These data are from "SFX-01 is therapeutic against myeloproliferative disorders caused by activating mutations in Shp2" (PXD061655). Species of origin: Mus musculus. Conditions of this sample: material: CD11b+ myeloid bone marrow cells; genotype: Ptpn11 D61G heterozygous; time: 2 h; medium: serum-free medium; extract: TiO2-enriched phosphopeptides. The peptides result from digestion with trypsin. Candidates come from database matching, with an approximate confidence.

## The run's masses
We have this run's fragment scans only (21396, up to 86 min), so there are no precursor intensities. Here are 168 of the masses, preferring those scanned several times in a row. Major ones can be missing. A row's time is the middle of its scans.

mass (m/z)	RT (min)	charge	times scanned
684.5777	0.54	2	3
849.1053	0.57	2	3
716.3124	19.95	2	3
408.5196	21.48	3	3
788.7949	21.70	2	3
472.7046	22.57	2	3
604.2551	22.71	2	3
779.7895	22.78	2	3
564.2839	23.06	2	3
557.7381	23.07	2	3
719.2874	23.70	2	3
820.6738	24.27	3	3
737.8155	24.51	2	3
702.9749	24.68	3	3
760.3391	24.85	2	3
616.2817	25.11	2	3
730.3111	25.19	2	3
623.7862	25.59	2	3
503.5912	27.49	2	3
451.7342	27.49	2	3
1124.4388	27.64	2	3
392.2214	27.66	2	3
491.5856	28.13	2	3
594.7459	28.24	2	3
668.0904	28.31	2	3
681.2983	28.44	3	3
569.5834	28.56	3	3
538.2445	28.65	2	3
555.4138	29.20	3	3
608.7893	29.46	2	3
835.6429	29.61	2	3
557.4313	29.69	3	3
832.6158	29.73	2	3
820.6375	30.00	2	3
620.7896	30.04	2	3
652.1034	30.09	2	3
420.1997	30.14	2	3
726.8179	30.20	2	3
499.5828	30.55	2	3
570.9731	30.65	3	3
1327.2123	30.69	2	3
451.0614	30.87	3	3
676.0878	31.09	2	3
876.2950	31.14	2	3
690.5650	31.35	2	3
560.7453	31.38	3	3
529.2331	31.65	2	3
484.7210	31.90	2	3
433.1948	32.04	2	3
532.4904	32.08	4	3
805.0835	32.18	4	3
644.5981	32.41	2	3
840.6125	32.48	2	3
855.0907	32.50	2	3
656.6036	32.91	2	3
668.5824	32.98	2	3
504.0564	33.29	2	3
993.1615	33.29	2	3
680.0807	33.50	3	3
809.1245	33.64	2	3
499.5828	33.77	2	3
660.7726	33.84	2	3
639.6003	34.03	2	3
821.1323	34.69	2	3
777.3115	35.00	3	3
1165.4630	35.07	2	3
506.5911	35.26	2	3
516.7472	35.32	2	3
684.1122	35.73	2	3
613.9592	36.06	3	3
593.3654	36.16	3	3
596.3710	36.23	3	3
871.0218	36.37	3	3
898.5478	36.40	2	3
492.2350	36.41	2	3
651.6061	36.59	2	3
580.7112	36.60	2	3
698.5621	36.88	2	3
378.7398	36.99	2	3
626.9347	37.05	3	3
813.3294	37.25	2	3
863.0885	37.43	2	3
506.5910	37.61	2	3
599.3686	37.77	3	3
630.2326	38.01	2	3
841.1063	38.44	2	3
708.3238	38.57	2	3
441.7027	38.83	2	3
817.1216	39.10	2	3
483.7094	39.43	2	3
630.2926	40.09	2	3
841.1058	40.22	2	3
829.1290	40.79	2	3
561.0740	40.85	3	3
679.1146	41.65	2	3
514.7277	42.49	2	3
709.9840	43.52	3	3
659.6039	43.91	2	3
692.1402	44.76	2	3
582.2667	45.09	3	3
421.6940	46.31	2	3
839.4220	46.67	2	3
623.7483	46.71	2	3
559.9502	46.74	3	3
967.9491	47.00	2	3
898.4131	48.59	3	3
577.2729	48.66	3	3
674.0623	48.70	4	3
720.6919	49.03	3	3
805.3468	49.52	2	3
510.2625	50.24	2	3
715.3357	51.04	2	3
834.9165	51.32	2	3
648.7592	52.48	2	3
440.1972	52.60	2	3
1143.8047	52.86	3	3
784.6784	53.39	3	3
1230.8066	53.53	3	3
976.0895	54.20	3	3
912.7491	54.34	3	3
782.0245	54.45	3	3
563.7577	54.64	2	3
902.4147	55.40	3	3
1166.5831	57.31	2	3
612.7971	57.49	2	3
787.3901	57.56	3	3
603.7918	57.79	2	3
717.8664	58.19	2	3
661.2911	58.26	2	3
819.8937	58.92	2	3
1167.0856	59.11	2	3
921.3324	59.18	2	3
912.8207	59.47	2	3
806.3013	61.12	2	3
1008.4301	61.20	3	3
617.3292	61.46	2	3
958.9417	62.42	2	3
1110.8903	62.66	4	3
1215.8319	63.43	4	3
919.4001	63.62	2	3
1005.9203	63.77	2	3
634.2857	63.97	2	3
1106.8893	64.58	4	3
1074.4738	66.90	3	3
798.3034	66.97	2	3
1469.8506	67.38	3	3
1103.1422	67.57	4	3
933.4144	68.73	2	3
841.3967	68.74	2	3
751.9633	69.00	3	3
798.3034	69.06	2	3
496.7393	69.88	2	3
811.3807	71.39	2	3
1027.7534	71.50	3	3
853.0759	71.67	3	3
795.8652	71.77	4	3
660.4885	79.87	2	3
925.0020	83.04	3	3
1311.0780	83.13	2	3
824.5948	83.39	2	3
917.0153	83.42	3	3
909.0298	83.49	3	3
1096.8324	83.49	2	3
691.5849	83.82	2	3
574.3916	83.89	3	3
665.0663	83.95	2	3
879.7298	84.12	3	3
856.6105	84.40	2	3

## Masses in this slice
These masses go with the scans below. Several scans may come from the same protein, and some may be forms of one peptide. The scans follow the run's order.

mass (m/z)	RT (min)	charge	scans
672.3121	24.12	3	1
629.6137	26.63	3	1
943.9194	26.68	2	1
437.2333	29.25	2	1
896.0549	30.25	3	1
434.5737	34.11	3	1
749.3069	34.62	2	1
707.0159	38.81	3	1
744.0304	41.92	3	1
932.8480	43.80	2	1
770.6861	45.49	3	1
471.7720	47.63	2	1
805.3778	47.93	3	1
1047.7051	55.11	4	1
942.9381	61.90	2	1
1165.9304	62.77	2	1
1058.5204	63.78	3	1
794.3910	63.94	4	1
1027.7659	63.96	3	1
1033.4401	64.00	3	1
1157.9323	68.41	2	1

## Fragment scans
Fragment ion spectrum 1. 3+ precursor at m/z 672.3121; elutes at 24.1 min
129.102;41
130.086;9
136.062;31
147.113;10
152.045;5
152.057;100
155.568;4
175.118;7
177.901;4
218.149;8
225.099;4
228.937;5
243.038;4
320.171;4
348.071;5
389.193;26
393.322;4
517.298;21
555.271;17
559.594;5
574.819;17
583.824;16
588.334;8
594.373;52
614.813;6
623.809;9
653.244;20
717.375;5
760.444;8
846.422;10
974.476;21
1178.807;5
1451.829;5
Ions assigned:
y1 +K: 147.113
y2 +A: 218.149
y5 +PTT: 517.298
y6 +A: 588.334
y7 +E: 717.375
y8 +E: 846.422
y9 +Q: 974.476
y1-H2O: 129.102
y1-NH3: 130.086
ID: KSHSS[+79.9663]PSLHQEEAPTTAK (weak); alternatively KSHSSPS[+79.9663]LHQEEAPTTAK (very weak); alternatively KSHS[+79.9663]SPSLHQEEAPTTAK (very weak); alternatively KS[+79.9663]HSSPSLHQEEAPTTAK (very weak)

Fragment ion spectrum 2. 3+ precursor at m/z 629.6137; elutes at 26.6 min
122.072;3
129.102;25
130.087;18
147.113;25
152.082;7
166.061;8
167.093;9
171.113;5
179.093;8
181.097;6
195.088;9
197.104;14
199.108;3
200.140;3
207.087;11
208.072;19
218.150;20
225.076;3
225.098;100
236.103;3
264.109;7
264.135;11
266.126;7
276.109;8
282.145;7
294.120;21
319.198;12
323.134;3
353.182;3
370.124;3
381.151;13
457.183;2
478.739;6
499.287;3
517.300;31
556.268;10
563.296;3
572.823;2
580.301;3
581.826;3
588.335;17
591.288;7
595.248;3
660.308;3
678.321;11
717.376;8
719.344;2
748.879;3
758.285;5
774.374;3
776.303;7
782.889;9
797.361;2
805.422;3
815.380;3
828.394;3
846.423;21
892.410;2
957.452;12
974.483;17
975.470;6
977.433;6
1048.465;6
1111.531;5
Ions assigned:
y1 +K: 147.113
y2 +A: 218.150
y3 +T: 319.198
y5 +PT: 517.300
y6 +A: 588.335
y7 +E: 717.376
y8 +E: 846.423
y9 +Q: 974.483
y10 +H: 1111.531
y10++: 556.268
b2 +SH: 225.098
b7: 776.303
b8++ +H: 457.183
y1-H2O: 129.102
y1-NH3: 130.087
y2-H2O: 200.140
y5-H2O: 499.287
y9-NH3: 957.452
y9-H2O++: 478.739
y15-H3PO4++: 782.889
b2-H2O: 207.087
b3-H2O: 294.120
b4-H3PO4: 381.151
b7-H3PO4: 678.321
b7-H2O: 758.285
b8-H3PO4: 815.380
a2: 197.104
internal PT-CO: 171.113
internal PT-H2O: 181.097
internal PT: 199.108
internal HQ: 266.126
internal PSLHQ: 563.296
ID: SHSS[+79.9663]PSLHQEEAPTTAK (weak); alternatively SHS[+79.9663]SPSLHQEEAPTTAK (weak)

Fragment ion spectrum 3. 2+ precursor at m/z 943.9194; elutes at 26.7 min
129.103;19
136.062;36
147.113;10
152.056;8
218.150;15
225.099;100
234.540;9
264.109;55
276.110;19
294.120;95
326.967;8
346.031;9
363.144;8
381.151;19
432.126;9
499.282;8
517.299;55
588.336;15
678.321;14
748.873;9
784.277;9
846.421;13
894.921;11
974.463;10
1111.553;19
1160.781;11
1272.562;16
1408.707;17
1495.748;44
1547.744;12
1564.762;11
Ions assigned:
y1 +K: 147.113
y2 +A: 218.150
y5 +PTT: 517.299
y6 +A: 588.336
y8 +EE: 846.421
y13: 1408.707
y14 +S: 1495.748
b2 +SH: 225.099
y1-H2O: 129.103
y5-H2O: 499.282
y15-H3PO4: 1564.762
b3-H3PO4: 294.120
b4-H3PO4: 381.151
b7-H3PO4: 678.321
b12-H3PO4: 1272.562
precursor-H3PO4++: 894.921
ID: SHS[+79.9663]SPSLHQEEAPTTAK (weak); alternatively SHSS[+79.9663]PSLHQEEAPTTAK (weak)

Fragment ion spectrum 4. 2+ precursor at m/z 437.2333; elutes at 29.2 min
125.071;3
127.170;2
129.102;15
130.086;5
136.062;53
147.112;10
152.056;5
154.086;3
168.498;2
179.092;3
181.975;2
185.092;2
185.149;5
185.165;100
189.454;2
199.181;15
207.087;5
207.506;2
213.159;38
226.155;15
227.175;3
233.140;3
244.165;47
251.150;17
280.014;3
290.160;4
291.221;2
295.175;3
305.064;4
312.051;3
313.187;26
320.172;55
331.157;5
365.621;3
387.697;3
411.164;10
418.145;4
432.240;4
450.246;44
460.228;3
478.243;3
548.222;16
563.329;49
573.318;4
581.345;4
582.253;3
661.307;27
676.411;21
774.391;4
Ions assigned:
y1 +K: 147.112
y2 +P: 244.165
y3 +S[+79.9663]: 411.164
y4 +H: 548.222
y5 +L: 661.307
y5++: 331.157
y6 +L: 774.391
y6++: 387.697
b2 +VL: 213.159
y1-H2O: 129.102
y1-NH3: 130.086
y2-H2O: 226.155
y3-H3PO4: 313.187
y4-H3PO4: 450.246
y5-H3PO4: 563.329
y6-H3PO4: 676.411
a2: 185.165
internal LL-CO: 199.181
internal LL: 227.175
internal LH: 251.150
internal HS[+79.9663]: 305.064
internal LHS[+79.9663]: 418.145
ID: VLLHS[+79.9663]PK (very strong)

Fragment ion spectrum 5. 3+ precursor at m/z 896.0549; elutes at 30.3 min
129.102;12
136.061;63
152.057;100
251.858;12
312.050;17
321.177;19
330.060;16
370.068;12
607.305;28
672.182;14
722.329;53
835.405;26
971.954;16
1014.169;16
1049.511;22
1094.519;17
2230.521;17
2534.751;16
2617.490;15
Ions assigned:
y3 +SSK: 321.177
y6 +SQA: 607.305
y7 +D: 722.329
y10 +DVI: 1049.511
y1-H2O: 129.102
ID: LEHSKESQESADQS[+79.9663]DVIDSQASSK isolated at M+1 (very weak); alternatively LEHSKESQES[+79.9663]ADQSDVIDSQASSK isolated at M+1 (very weak); alternatively LEHS[+79.9663]KESQESADQSDVIDSQASSK isolated at M+1 (very weak); alternatively LEHSKES[+79.9663]QESADQSDVIDSQASSK isolated at M+1 (very weak)

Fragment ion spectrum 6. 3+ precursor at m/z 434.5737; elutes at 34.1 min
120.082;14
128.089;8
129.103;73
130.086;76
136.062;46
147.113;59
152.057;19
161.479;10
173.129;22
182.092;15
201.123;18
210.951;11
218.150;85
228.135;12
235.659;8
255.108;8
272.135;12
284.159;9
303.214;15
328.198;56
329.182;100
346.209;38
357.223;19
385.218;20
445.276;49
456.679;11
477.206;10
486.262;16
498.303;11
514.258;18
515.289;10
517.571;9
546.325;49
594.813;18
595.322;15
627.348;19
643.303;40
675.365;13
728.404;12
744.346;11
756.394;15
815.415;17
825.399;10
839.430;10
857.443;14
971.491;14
Ions assigned:
y1 +K: 147.113
y2 +A: 218.150
y3 +Q: 346.209
y4 +V: 445.276
y5 +T: 546.325
y6 +E: 675.365
y10++: 594.813
b3 +LDR: 385.218
b4 +L: 498.303
b5 +E: 627.348
b6 +E: 756.394
b7 +T: 857.443
y1-H2O: 129.103
y1-NH3: 130.086
y3-H2O: 328.198
y3-NH3: 329.182
b7-H2O: 839.430
a2: 201.123
a3: 357.223
internal VQ: 228.135
internal DR: 272.135
ID: LDRLEETVQAK (very strong)

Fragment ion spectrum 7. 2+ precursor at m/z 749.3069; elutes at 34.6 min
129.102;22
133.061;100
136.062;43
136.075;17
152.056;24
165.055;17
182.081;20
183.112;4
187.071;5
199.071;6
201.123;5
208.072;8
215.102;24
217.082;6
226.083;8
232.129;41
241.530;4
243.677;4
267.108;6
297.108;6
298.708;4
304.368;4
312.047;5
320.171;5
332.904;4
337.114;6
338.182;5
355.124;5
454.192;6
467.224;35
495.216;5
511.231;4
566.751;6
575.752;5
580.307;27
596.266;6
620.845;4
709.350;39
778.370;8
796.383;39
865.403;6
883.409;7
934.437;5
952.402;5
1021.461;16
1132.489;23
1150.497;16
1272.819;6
Ions assigned:
y1 +N: 133.061
y2 +V: 232.129
b2 +IS: 201.123
b3 +H: 338.182
b4 +E: 467.224
b5 +L: 580.307
b6 +E: 709.350
b7 +S: 796.383
b8 +S: 883.409
y2-NH3: 215.102
b2-H2O: 183.112
b3-H2O: 320.171
b7-H2O: 778.370
b8-H2O: 865.403
internal ES-H2O: 199.071
internal ES: 217.082
internal HE: 267.108
ID: ISHELESSS[+79.9663]SEVN (weak); alternatively ISHELESSSS[+79.9663]EVN (very weak)

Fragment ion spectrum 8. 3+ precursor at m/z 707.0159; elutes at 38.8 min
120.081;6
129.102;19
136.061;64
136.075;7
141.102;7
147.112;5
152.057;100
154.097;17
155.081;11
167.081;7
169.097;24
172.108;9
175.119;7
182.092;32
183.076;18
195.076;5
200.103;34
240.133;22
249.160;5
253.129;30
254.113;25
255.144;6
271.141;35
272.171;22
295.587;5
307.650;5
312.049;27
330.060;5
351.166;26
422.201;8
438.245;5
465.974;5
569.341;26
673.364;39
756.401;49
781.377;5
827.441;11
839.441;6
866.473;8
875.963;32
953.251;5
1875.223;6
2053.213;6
Ions assigned:
y1 +R: 175.119
y2 +P: 272.171
y5 +PVT: 569.341
y8 +PAE: 866.473
y12++: 673.364
b2 +QA: 200.103
b3 +A: 271.141
y2-NH3: 255.144
y14-H3PO4++: 756.401
y16-H3PO4++: 827.441
y17-H3PO4++: 875.963
b2-H2O: 182.092
b2-NH3: 183.076
b3-H2O: 253.129
b3-NH3: 254.113
b4-NH3: 351.166
b5-NH3: 422.201
a2: 172.108
internal AP-CO: 141.102
internal AP: 169.097
internal AAP: 240.133
ID: QAAPAAPS[+79.9663]PPERPAEPVTPR (strong)

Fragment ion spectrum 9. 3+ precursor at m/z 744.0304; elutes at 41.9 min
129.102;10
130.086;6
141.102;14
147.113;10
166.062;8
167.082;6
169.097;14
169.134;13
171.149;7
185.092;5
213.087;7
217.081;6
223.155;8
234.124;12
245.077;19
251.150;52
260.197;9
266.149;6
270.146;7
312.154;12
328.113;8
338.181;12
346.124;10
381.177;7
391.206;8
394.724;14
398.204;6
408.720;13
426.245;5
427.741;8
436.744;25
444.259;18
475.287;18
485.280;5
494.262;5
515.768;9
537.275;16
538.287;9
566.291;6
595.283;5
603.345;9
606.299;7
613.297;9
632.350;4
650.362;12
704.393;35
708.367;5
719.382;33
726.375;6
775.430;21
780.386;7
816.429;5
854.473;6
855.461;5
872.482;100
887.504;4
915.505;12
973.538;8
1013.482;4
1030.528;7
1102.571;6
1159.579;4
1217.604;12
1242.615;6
Ions assigned:
y1 +K: 147.113
y2 +L: 260.197
y4 +SQ: 475.287
y5 +Q: 603.345
y6 +T: 704.393
y7 +A: 775.430
y8 +P: 872.482
y8++: 436.744
y9 +T: 973.538
y10 +E: 1102.571
y11 +D: 1217.604
b2 +LH: 251.150
b3 +S: 338.181
b5 +AQ: 537.275
b6 +L: 650.362
b9 +S[+79.9663]PV: 1013.482
y1-H2O: 129.102
y1-NH3: 130.086
y8-H2O: 854.473
y8-NH3: 855.461
y8-H2O++: 427.741
b4-H2O: 391.206
b6-H2O: 632.350
b7-H3PO4: 719.382
b8-H3PO4: 816.429
b8-H3PO4++: 408.720
b9-H3PO4: 915.505
b10-H3PO4: 1030.528
b10-H3PO4++: 515.768
b11-H3PO4: 1159.579
a2: 223.155
internal PA-CO: 141.102
internal PA: 169.097
internal DE-CO: 217.081
internal DE: 245.077
internal TPA: 270.146
internal PVD: 312.154
internal DET-H2O: 328.113
internal DET: 346.124
internal PATQ: 398.204
internal PATQSQ: 613.297
ID: LHSAQLS[+79.9663]PVDETPATQSQLK (very strong)

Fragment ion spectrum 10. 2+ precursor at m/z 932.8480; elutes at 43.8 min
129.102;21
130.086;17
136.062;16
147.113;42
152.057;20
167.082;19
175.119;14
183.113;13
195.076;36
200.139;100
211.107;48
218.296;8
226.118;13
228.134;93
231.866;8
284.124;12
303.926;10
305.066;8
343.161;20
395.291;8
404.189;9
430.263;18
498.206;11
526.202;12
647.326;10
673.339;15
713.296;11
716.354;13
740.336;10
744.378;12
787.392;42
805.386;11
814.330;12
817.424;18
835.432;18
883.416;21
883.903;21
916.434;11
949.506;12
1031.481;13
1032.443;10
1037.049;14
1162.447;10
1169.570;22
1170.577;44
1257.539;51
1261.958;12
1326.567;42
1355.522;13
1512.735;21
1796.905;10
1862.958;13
Ions assigned:
y1 +K: 147.113
y6: 647.326
y7 +S[+79.9663]: 814.330
b2 +NL: 228.134
b3 +D: 343.161
y1-H2O: 129.102
y1-NH3: 130.086
y7-H3PO4: 716.354
y8-H3PO4: 787.392
y9-H3PO4: 916.434
y10-H3PO4: 1031.481
b2-NH3: 211.107
a2: 200.139
ID: NLDPS[+79.9663]EDEAS[+79.9663]GNESIK (moderate); alternatively NLDPS[+79.9663]EDEASGNES[+79.9663]IK (very weak)

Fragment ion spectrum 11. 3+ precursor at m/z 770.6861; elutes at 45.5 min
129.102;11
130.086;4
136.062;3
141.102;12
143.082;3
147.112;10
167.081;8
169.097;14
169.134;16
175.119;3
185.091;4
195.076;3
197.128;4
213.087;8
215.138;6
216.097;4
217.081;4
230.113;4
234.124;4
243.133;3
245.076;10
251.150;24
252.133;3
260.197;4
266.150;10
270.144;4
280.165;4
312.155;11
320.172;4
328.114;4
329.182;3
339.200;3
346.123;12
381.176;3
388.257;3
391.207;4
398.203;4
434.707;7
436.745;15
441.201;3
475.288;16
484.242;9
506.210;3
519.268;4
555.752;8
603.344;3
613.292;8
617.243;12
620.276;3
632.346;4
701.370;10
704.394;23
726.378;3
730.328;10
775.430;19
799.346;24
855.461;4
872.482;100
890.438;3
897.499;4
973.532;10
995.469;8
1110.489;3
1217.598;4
Against scan 9, this peptide measures about 79.97 Da heavier. The peaks in common include that scan's y4, y5, y6, y7, y8, y8++, y9 and y11. Moved by the same mass: scan 9's b5 to 617.243, b6 to 730.328.
Ions assigned:
y1 +K: 147.112
y2 +L: 260.197
y3 +Q: 388.257
y4 +S: 475.288
y5 +Q: 603.344
y6 +T: 704.394
y7 +A: 775.430
y8 +P: 872.482
y8++: 436.745
y9 +T: 973.532
y11 +DE: 1217.598
b2 +LH: 251.150
b5 +S[+79.9663]AQ: 617.243
b6 +L: 730.328
y1-H2O: 129.102
y1-NH3: 130.086
y8-NH3: 855.461
b3-H3PO4: 320.172
b4-H3PO4: 391.207
b5-H3PO4: 519.268
b6-H3PO4: 632.346
b7-H3PO4: 799.346
b9-H3PO4: 995.469
b10-H3PO4: 1110.489
b10-H3PO4++: 555.752
b11-H3PO4++: 620.276
internal PA-CO: 141.102
internal PA: 169.097
internal PV-CO: 169.134
internal PV: 197.128
internal QS: 216.097
internal DE-CO: 217.081
internal TQ: 230.113
internal DE: 245.076
internal TPA-H2O: 252.133
internal TPA: 270.144
internal PVD: 312.155
internal DET-H2O: 328.114
internal SQL: 329.182
internal DET: 346.123
internal PATQ: 398.203
internal PVDE: 441.201
internal PATQSQ: 613.292
ID: LHS[+79.9663]AQLS[+79.9663]PVDETPATQSQLK (very strong)

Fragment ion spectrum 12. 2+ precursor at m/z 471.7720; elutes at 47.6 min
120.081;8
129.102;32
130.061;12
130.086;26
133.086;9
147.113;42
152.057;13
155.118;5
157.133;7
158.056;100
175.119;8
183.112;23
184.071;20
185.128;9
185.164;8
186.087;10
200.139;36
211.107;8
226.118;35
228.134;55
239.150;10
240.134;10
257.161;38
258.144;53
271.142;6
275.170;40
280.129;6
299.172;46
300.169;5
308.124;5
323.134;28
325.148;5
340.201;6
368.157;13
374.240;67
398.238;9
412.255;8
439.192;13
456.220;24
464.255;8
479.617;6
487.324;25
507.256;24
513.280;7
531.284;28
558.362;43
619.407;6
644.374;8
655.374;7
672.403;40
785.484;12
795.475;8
Ions assigned:
y1 +K: 147.113
y2 +Q: 275.170
y3 +V: 374.240
y4 +I: 487.324
y5 +A: 558.362
y6 +N: 672.403
y7 +L: 785.484
b1 +[+43.0058]-N: 158.056
b2 +L: 271.142
b4 +NA: 456.220
y1-H2O: 129.102
y1-NH3: 130.086
y2-H2O: 257.161
y2-NH3: 258.144
y6-NH3: 655.374
b3-NH3: 368.157
b4-NH3: 439.192
a1: 130.061
internal AI-CO: 157.133
internal AI: 185.128
internal NA: 186.087
internal LN-CO: 200.139
internal LN: 228.134
internal LNA: 299.172
internal NAIV: 398.238
internal LNAI: 412.255
ID: [+43.0058]-NLNAIVQK (strong)

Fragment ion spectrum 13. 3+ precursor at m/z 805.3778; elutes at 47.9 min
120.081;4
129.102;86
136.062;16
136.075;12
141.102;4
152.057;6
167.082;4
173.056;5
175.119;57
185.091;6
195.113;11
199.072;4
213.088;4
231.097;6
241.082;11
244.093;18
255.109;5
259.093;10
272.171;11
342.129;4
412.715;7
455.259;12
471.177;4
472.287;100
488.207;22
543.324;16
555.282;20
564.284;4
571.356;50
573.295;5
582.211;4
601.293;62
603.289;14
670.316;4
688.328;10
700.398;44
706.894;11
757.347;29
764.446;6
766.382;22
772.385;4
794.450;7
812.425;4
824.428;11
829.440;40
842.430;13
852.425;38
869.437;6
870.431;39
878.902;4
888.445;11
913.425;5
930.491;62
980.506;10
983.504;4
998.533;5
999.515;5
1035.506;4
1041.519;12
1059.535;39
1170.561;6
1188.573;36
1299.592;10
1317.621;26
Ions assigned:
y1 +R: 175.119
y4 +PSL: 472.287
y5 +V: 571.356
y6 +E: 700.398
y7 +E: 829.440
y8 +T: 930.491
y9 +E: 1059.535
y10 +E: 1188.573
y11 +E: 1317.621
b4: 488.207
b5 +L: 601.293
b6 +S: 688.328
y4-NH3: 455.259
y9-H2O: 1041.519
y10-H2O: 1170.561
b2-NH3: 255.109
b6-H2O: 670.316
b7-H3PO4: 757.347
b8-H3PO4: 870.431
b9-H3PO4: 998.533
b10-H3PO4++: 564.284
a5: 573.295
precursor-H3PO4+++: 772.385
internal PS-H2O: 167.082
internal PS: 185.091
internal ET-H2O: 213.088
internal ET: 231.097
internal EE-H2O: 241.082
internal EE: 259.093
ID: DRSELSS[+79.9663]LKEEETEEVPSLR isolated at M+1 (strong)

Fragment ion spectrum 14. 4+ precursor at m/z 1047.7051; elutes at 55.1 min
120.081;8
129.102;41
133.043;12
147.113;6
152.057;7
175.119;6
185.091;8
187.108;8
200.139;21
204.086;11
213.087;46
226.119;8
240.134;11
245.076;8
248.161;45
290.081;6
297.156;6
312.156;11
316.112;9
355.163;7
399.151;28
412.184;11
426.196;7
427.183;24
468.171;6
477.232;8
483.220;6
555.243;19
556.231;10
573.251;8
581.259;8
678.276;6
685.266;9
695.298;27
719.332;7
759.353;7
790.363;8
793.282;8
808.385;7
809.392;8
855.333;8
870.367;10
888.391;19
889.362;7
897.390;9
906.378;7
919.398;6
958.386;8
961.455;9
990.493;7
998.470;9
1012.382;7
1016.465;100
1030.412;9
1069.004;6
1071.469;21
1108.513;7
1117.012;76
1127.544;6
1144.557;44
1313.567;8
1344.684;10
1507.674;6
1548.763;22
Ions assigned:
y1 +K: 147.113
y2 +T: 248.161
y4 +ND: 477.232
y6 +NQ: 719.332
y7 +A: 790.363
y8 +E: 919.398
y9 +P: 1016.465
y10 +K: 1144.557
y12 +SI: 1344.684
y14 +GF: 1548.763
y17++ +DEE: 961.455
y20++ +PDV: 1117.012
b5: 573.251
b7 +SV: 759.353
b8 +E: 888.391
b35+++: 1313.567
y1-H2O: 129.102
y9-H2O: 998.470
y10-NH3: 1127.544
y20-NH3++: 1108.513
b2-H2O: 240.134
b3-H2O: 355.163
b4-H2O: 426.196
b4-NH3: 427.183
b5-H2O: 555.243
b5-NH3: 556.231
b9-H2O: 1030.412
internal PD-CO: 185.091
internal SV: 187.108
internal PD: 213.087
internal DE: 245.076
internal EC[+57.0215]: 290.081
internal PDV: 312.156
internal DAE: 316.112
internal PDAD: 399.151
internal PEAN: 412.184
internal PDVDEE: 685.266
imm(F): 120.081
imm(C(cam)): 133.043
ID: EKDAESVEC[+57.0215]PDADS[+79.9663]LNIPDVDEEGFSIKPEANQNDTK isolated at M+2 (strong)

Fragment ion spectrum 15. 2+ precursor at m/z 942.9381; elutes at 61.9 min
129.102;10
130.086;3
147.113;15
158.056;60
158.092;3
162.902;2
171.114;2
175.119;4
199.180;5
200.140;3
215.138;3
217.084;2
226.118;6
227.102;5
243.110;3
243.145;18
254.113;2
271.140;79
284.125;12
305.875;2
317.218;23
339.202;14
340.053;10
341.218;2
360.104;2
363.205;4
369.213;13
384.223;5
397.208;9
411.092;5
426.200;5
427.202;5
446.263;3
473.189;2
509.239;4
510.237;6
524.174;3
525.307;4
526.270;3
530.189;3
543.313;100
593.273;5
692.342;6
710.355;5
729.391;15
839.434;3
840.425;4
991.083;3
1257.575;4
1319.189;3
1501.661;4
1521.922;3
Ions assigned:
y1 +K: 147.113
y3 +GL: 317.218
y4 +E: 446.263
y5 +P: 543.313
y6 +W: 729.391
y11: 1257.575
y13 +DE: 1501.661
b1 +[+43.0058]-N: 158.056
b2 +L: 271.140
b3 +I: 384.223
y1-H2O: 129.102
y1-NH3: 130.086
y5-H2O: 525.307
y7-H2O: 839.434
y7-NH3: 840.425
b2-NH3: 254.113
a2: 243.145
internal GL: 171.114
internal PE: 227.102
internal NQ: 243.110
internal PEG: 284.125
internal DED: 360.104
internal PEGL: 397.208
internal IDED: 473.189
ID: [+43.0058]-NLIDEDGNNQWPEGLK (strong)

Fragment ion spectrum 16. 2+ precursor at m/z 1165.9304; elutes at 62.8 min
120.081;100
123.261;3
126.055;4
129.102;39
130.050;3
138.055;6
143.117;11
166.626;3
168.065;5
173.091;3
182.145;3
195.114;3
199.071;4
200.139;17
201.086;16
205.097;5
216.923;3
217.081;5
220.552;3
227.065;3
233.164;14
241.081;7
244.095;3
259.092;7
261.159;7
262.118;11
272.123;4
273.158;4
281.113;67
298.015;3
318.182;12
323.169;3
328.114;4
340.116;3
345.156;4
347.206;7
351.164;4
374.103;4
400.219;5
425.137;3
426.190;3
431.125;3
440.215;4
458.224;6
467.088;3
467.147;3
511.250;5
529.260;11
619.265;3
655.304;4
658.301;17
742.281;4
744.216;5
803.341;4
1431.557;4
Ions assigned:
y2 +FD: 281.113
y6: 655.304
b2 +AE: 201.086
b3 +A: 272.123
b4 +K: 400.219
b5 +E: 529.260
b6 +E: 658.301
b5-H2O: 511.250
a2: 173.091
internal ES-H2O: 199.071
internal AK: 200.139
internal GF: 205.097
internal ES: 217.081
internal LF-CO: 233.164
internal EE-H2O: 241.081
internal EE: 259.092
internal LF: 261.159
internal GFG: 262.118
internal FGL: 318.182
internal EAKE: 458.224
imm(F): 120.081
ID: AEAKEESEES[+79.9663]DEDM[+15.9949]GFGLFD (weak); alternatively AEAKEES[+79.9663]EESDEDM[+15.9949]GFGLFD (very weak)

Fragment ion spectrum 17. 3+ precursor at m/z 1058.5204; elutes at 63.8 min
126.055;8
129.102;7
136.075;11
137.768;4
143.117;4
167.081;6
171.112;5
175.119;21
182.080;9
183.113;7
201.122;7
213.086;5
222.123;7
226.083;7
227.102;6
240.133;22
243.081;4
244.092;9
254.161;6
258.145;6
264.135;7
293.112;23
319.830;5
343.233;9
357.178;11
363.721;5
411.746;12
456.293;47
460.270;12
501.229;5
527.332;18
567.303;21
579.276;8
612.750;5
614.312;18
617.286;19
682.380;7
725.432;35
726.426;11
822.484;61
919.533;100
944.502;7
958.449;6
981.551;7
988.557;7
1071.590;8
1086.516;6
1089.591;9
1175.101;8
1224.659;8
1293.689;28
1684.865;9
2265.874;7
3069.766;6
Ions assigned:
y1 +R: 175.119
y4 +PLA: 456.293
y5 +A: 527.332
y7 +PT: 725.432
y8 +P: 822.484
y8++: 411.746
y9 +P: 919.533
y9++: 460.270
y10 +S[+79.9663]: 1086.516
b2 +LS: 201.122
b3 +G: 258.145
b6 +INE: 614.312
b11: 1224.659
b15: 1684.865
y10-H3PO4: 988.557
y11-H3PO4: 1089.591
y22-H3PO4++: 1175.101
b2-H2O: 183.113
b3-H2O: 240.133
b12-H3PO4: 1293.689
internal GI-CO: 143.117
internal GI: 171.112
internal NE-H2O: 226.083
internal NE: 244.092
internal PR: 254.161
internal INE: 357.178
ID: LSGINEIPRPFS[+79.9663]PPVTSNTS[+79.9663]PPPTAPLAR (moderate); alternatively LSGINEIPRPFSPPVTS[+79.9663]NTS[+79.9663]PPPTAPLAR (very weak)

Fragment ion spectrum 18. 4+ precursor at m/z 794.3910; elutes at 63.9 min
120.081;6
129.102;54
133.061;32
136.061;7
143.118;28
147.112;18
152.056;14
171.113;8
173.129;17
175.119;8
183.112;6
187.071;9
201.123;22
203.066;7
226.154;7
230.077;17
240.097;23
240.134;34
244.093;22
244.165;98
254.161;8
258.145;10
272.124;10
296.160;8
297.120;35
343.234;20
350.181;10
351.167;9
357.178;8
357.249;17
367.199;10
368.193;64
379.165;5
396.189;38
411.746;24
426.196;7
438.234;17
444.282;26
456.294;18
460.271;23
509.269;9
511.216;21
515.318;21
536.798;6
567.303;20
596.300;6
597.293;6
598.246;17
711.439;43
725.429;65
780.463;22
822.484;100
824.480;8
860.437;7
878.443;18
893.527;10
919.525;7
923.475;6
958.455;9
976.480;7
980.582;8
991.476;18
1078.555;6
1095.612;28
Ions assigned:
y1 +R: 175.119
y4 +PLA: 456.294
y7 +PTA: 725.429
y8 +P: 822.484
y8++: 411.746
y9++ +P: 460.271
b2 +LS: 201.123
b3 +G: 258.145
b2-H2O: 183.112
b3-H2O: 240.134
b6-H2O: 596.300
b6-NH3: 597.293
a2: 173.129
internal PPT: 296.160
internal INE: 357.178
internal PPTA: 367.199
imm(F): 120.081
ID: LSGINEIPRPFS[+79.9663]PPVTSNTS[+79.9663]PPPTAPLAR isolated at M+1 (very weak); alternatively LSGINEIPRPFS[+79.9663]PPVTS[+79.9663]NTSPPPTAPLAR isolated at M+1 (very weak); alternatively LSGINEIPRPFS[+79.9663]PPVT[+79.9663]SNTSPPPTAPLAR isolated at M+1 (very weak); alternatively LSGINEIPRPFS[+79.9663]PPVTSNT[+79.9663]SPPPTAPLAR isolated at M+1 (very weak)

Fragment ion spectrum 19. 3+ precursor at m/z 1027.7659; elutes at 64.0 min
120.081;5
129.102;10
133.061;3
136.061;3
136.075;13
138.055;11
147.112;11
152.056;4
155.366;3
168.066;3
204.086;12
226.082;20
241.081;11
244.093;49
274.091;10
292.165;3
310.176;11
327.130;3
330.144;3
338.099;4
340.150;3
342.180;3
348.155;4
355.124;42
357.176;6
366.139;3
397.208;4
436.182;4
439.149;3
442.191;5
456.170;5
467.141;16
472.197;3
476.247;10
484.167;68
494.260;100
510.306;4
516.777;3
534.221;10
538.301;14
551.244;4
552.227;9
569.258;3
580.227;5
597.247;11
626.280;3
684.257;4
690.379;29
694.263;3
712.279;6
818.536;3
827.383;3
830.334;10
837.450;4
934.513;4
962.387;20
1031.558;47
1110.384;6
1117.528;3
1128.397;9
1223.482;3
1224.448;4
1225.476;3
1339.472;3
Ions assigned:
y1 +K: 147.112
y2 +Y: 310.176
y3 +S: 397.208
y4 +P: 494.260
y6 +PV: 690.379
y7 +F: 837.450
y9 +PP: 1031.558
b2 +[-17.0265]-QE: 241.081
b3 +N: 355.124
b4 +E: 484.167
b5 +L: 597.247
b6 +D: 712.279
y1-H2O: 129.102
y2-H2O: 292.165
y4-H2O: 476.247
b3-NH3: 338.099
b4-NH3: 467.141
b5-NH3: 580.227
b6-H2O: 694.263
a3: 327.130
a4: 456.170
a5: 569.258
internal EN-H2O: 226.082
internal EN: 244.093
internal PSY-H2O: 330.144
internal PPF: 342.180
internal PSY: 348.155
internal NEL: 357.176
internal PPFPV: 538.301
imm(F): 120.081
imm(Y): 136.075
ID: [-17.0265]-QENELDLGSDTADHGGC[+57.0215]ST[+79.9663]PPFPVPSYK (weak); alternatively [-17.0265]-QENELDLGSDTADHGGC[+57.0215]S[+79.9663]TPPFPVPSYK (weak); alternatively [-17.0265]-QENELDLGS[+79.9663]DTADHGGC[+57.0215]STPPFPVPSYK (very weak)

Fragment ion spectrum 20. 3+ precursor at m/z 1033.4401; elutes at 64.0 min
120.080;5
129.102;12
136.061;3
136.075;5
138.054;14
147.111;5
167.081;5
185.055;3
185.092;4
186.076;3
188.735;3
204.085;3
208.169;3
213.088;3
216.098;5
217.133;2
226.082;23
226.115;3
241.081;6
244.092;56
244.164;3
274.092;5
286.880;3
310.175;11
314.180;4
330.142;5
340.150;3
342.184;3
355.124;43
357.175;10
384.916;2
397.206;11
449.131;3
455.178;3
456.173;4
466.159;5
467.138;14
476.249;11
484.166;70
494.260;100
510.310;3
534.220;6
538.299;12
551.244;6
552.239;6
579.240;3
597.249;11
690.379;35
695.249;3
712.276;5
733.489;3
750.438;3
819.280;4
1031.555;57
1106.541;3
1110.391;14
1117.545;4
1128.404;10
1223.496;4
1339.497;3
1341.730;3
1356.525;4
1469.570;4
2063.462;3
Ions assigned:
y1 +K: 147.111
y2 +Y: 310.175
y3 +S: 397.206
y4 +P: 494.260
y6 +PV: 690.379
y9 +PPF: 1031.555
y1-H2O: 129.102
y4-H2O: 476.249
b2-NH3: 241.081
b3-NH3: 355.124
b4-NH3: 484.166
b5-NH3: 597.249
b6-NH3: 712.276
internal PS-H2O: 167.081
internal PS: 185.092
internal EN-CO: 216.098
internal EN-H2O: 226.082
internal EN: 244.092
internal NEL: 357.175
internal PPFPV: 538.299
imm(F): 120.080
imm(Y): 136.075
ID: QENELDLGSDTADHGGC[+57.0215]ST[+79.9663]PPFPVPSYK (very weak); alternatively QENELDLGSDTADHGGC[+57.0215]S[+79.9663]TPPFPVPSYK (very weak)

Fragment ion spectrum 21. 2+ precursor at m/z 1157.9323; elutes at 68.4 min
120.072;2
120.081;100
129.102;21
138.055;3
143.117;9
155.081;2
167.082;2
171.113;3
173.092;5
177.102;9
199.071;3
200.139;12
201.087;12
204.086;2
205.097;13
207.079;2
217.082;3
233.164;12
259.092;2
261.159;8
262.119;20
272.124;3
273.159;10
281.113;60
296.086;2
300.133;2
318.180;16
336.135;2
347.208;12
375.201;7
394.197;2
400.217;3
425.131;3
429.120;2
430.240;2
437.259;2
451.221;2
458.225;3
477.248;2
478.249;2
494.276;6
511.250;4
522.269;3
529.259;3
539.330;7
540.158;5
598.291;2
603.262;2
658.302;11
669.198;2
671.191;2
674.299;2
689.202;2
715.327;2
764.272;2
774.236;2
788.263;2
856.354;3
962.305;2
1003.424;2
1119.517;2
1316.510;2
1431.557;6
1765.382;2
Ions assigned:
y2 +FD: 281.113
y3 +L: 394.197
y4 +G: 451.221
y5 +F: 598.291
b2 +AE: 201.087
b3 +A: 272.124
b4 +K: 400.217
b5 +E: 529.259
b6 +E: 658.302
b9 +SEE: 1003.424
b5-H2O: 511.250
b8-H2O: 856.354
b12-H3PO4: 1316.510
b13-H3PO4: 1431.557
a2: 173.092
internal GL-CO: 143.117
internal GL: 171.113
internal GF-CO: 177.102
internal ES-H2O: 199.071
internal AK: 200.139
internal GF: 205.097
internal ES: 217.082
internal LF-CO: 233.164
internal EE: 259.092
internal LF: 261.159
internal GFG: 262.119
internal FGL: 318.180
internal MGF: 336.135
internal GFGL: 375.201
internal EAKE: 458.225
imm(F): 120.081
ID: AEAKEESEES[+79.9663]DEDMGFGLFD (strong)

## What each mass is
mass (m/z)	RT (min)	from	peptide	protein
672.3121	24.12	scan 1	KSHSS[+79.9663]PSLHQEEAPTTAK (site uncertain)	Psd4
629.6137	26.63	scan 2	SHSS[+79.9663]PSLHQEEAPTTAK (site uncertain)	Psd4
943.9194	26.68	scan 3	SHS[+79.9663]SPSLHQEEAPTTAK (site uncertain)	Psd4
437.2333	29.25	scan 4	VLLHS[+79.9663]PK	Psd4
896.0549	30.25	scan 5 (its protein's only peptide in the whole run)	LEHSKESQESADQS[+79.9663]DVIDSQASSK isolated at M+1 (only a guess)	Spp1, if the peptide is right (rests on one peptide)
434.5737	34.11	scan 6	LDRLEETVQAK	Coro1a
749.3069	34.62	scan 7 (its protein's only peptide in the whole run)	ISHELESSS[+79.9663]SEVN (site uncertain)	Spp1 (rests on one peptide)
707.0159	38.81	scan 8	QAAPAAPS[+79.9663]PPERPAEPVTPR	Cenpu
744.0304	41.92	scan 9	LHSAQLS[+79.9663]PVDETPATQSQLK	Cenpu
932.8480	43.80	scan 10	NLDPS[+79.9663]EDEAS[+79.9663]GNESIK (site uncertain)	Cenpu
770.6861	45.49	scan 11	LHS[+79.9663]AQLS[+79.9663]PVDETPATQSQLK	Cenpu
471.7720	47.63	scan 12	[+43.0058]-NLNAIVQK	Coro1a
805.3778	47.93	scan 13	DRSELSS[+79.9663]LKEEETEEVPSLR isolated at M+1	Psd4
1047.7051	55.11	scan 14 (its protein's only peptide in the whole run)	EKDAESVEC[+57.0215]PDADS[+79.9663]LNIPDVDEEGFSIKPEANQNDTK isolated at M+2	Fcho2 (rests on one peptide)
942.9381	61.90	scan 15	[+43.0058]-NLIDEDGNNQWPEGLK	Ipo5
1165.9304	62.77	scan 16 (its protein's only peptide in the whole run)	AEAKEESEES[+79.9663]DEDM[+15.9949]GFGLFD (site uncertain)	Rplp0 (rests on one peptide)
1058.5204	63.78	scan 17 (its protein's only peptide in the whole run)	LSGINEIPRPFS[+79.9663]PPVTSNTS[+79.9663]PPPTAPLAR (site uncertain)	Fcho2 (rests on one peptide)
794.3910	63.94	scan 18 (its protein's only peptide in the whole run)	LSGINEIPRPFS[+79.9663]PPVTSNTS[+79.9663]PPPTAPLAR isolated at M+1 (only a guess)	Fcho2, if the peptide is right (rests on one peptide)
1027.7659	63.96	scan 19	[-17.0265]-QENELDLGSDTADHGGC[+57.0215]ST[+79.9663]PPFPVPSYK (site uncertain)	Psd4
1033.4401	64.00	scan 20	QENELDLGSDTADHGGC[+57.0215]ST[+79.9663]PPFPVPSYK (only a guess)	Psd4, if the peptide is right
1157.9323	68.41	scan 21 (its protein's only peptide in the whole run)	AEAKEESEES[+79.9663]DEDMGFGLFD	Rplp0 (rests on one peptide)

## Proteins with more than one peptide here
- Scans 1, 2, 3, 4, 13 and 19: 5 peptides of PH and SEC7 domain-containing protein 4 (Psd4, Q8BLR5). These scans cover residues 255-282, 438-444, 456-475 and 965-982 of its 1005 residues. Scan 20 may belong here too.
- Scans 6 and 12: 2 peptides of Coronin-1A (Coro1a, O89053). These scans cover residues 439-446 and 451-461 of its 461 residues.
- Scans 8, 9, 10 and 11: 3 peptides of Centromere protein U (Cenpu, Q8C4M7). These scans cover residues 102-117, 157-176 and 180-199 of its 410 residues.
- Scans 14 and 17: 2 peptides of F-BAR domain only protein 2 (Fcho2, Q3UQN2). These scans cover residues 299-335 and 476-504 of its 809 residues. Scan 18 may belong here too.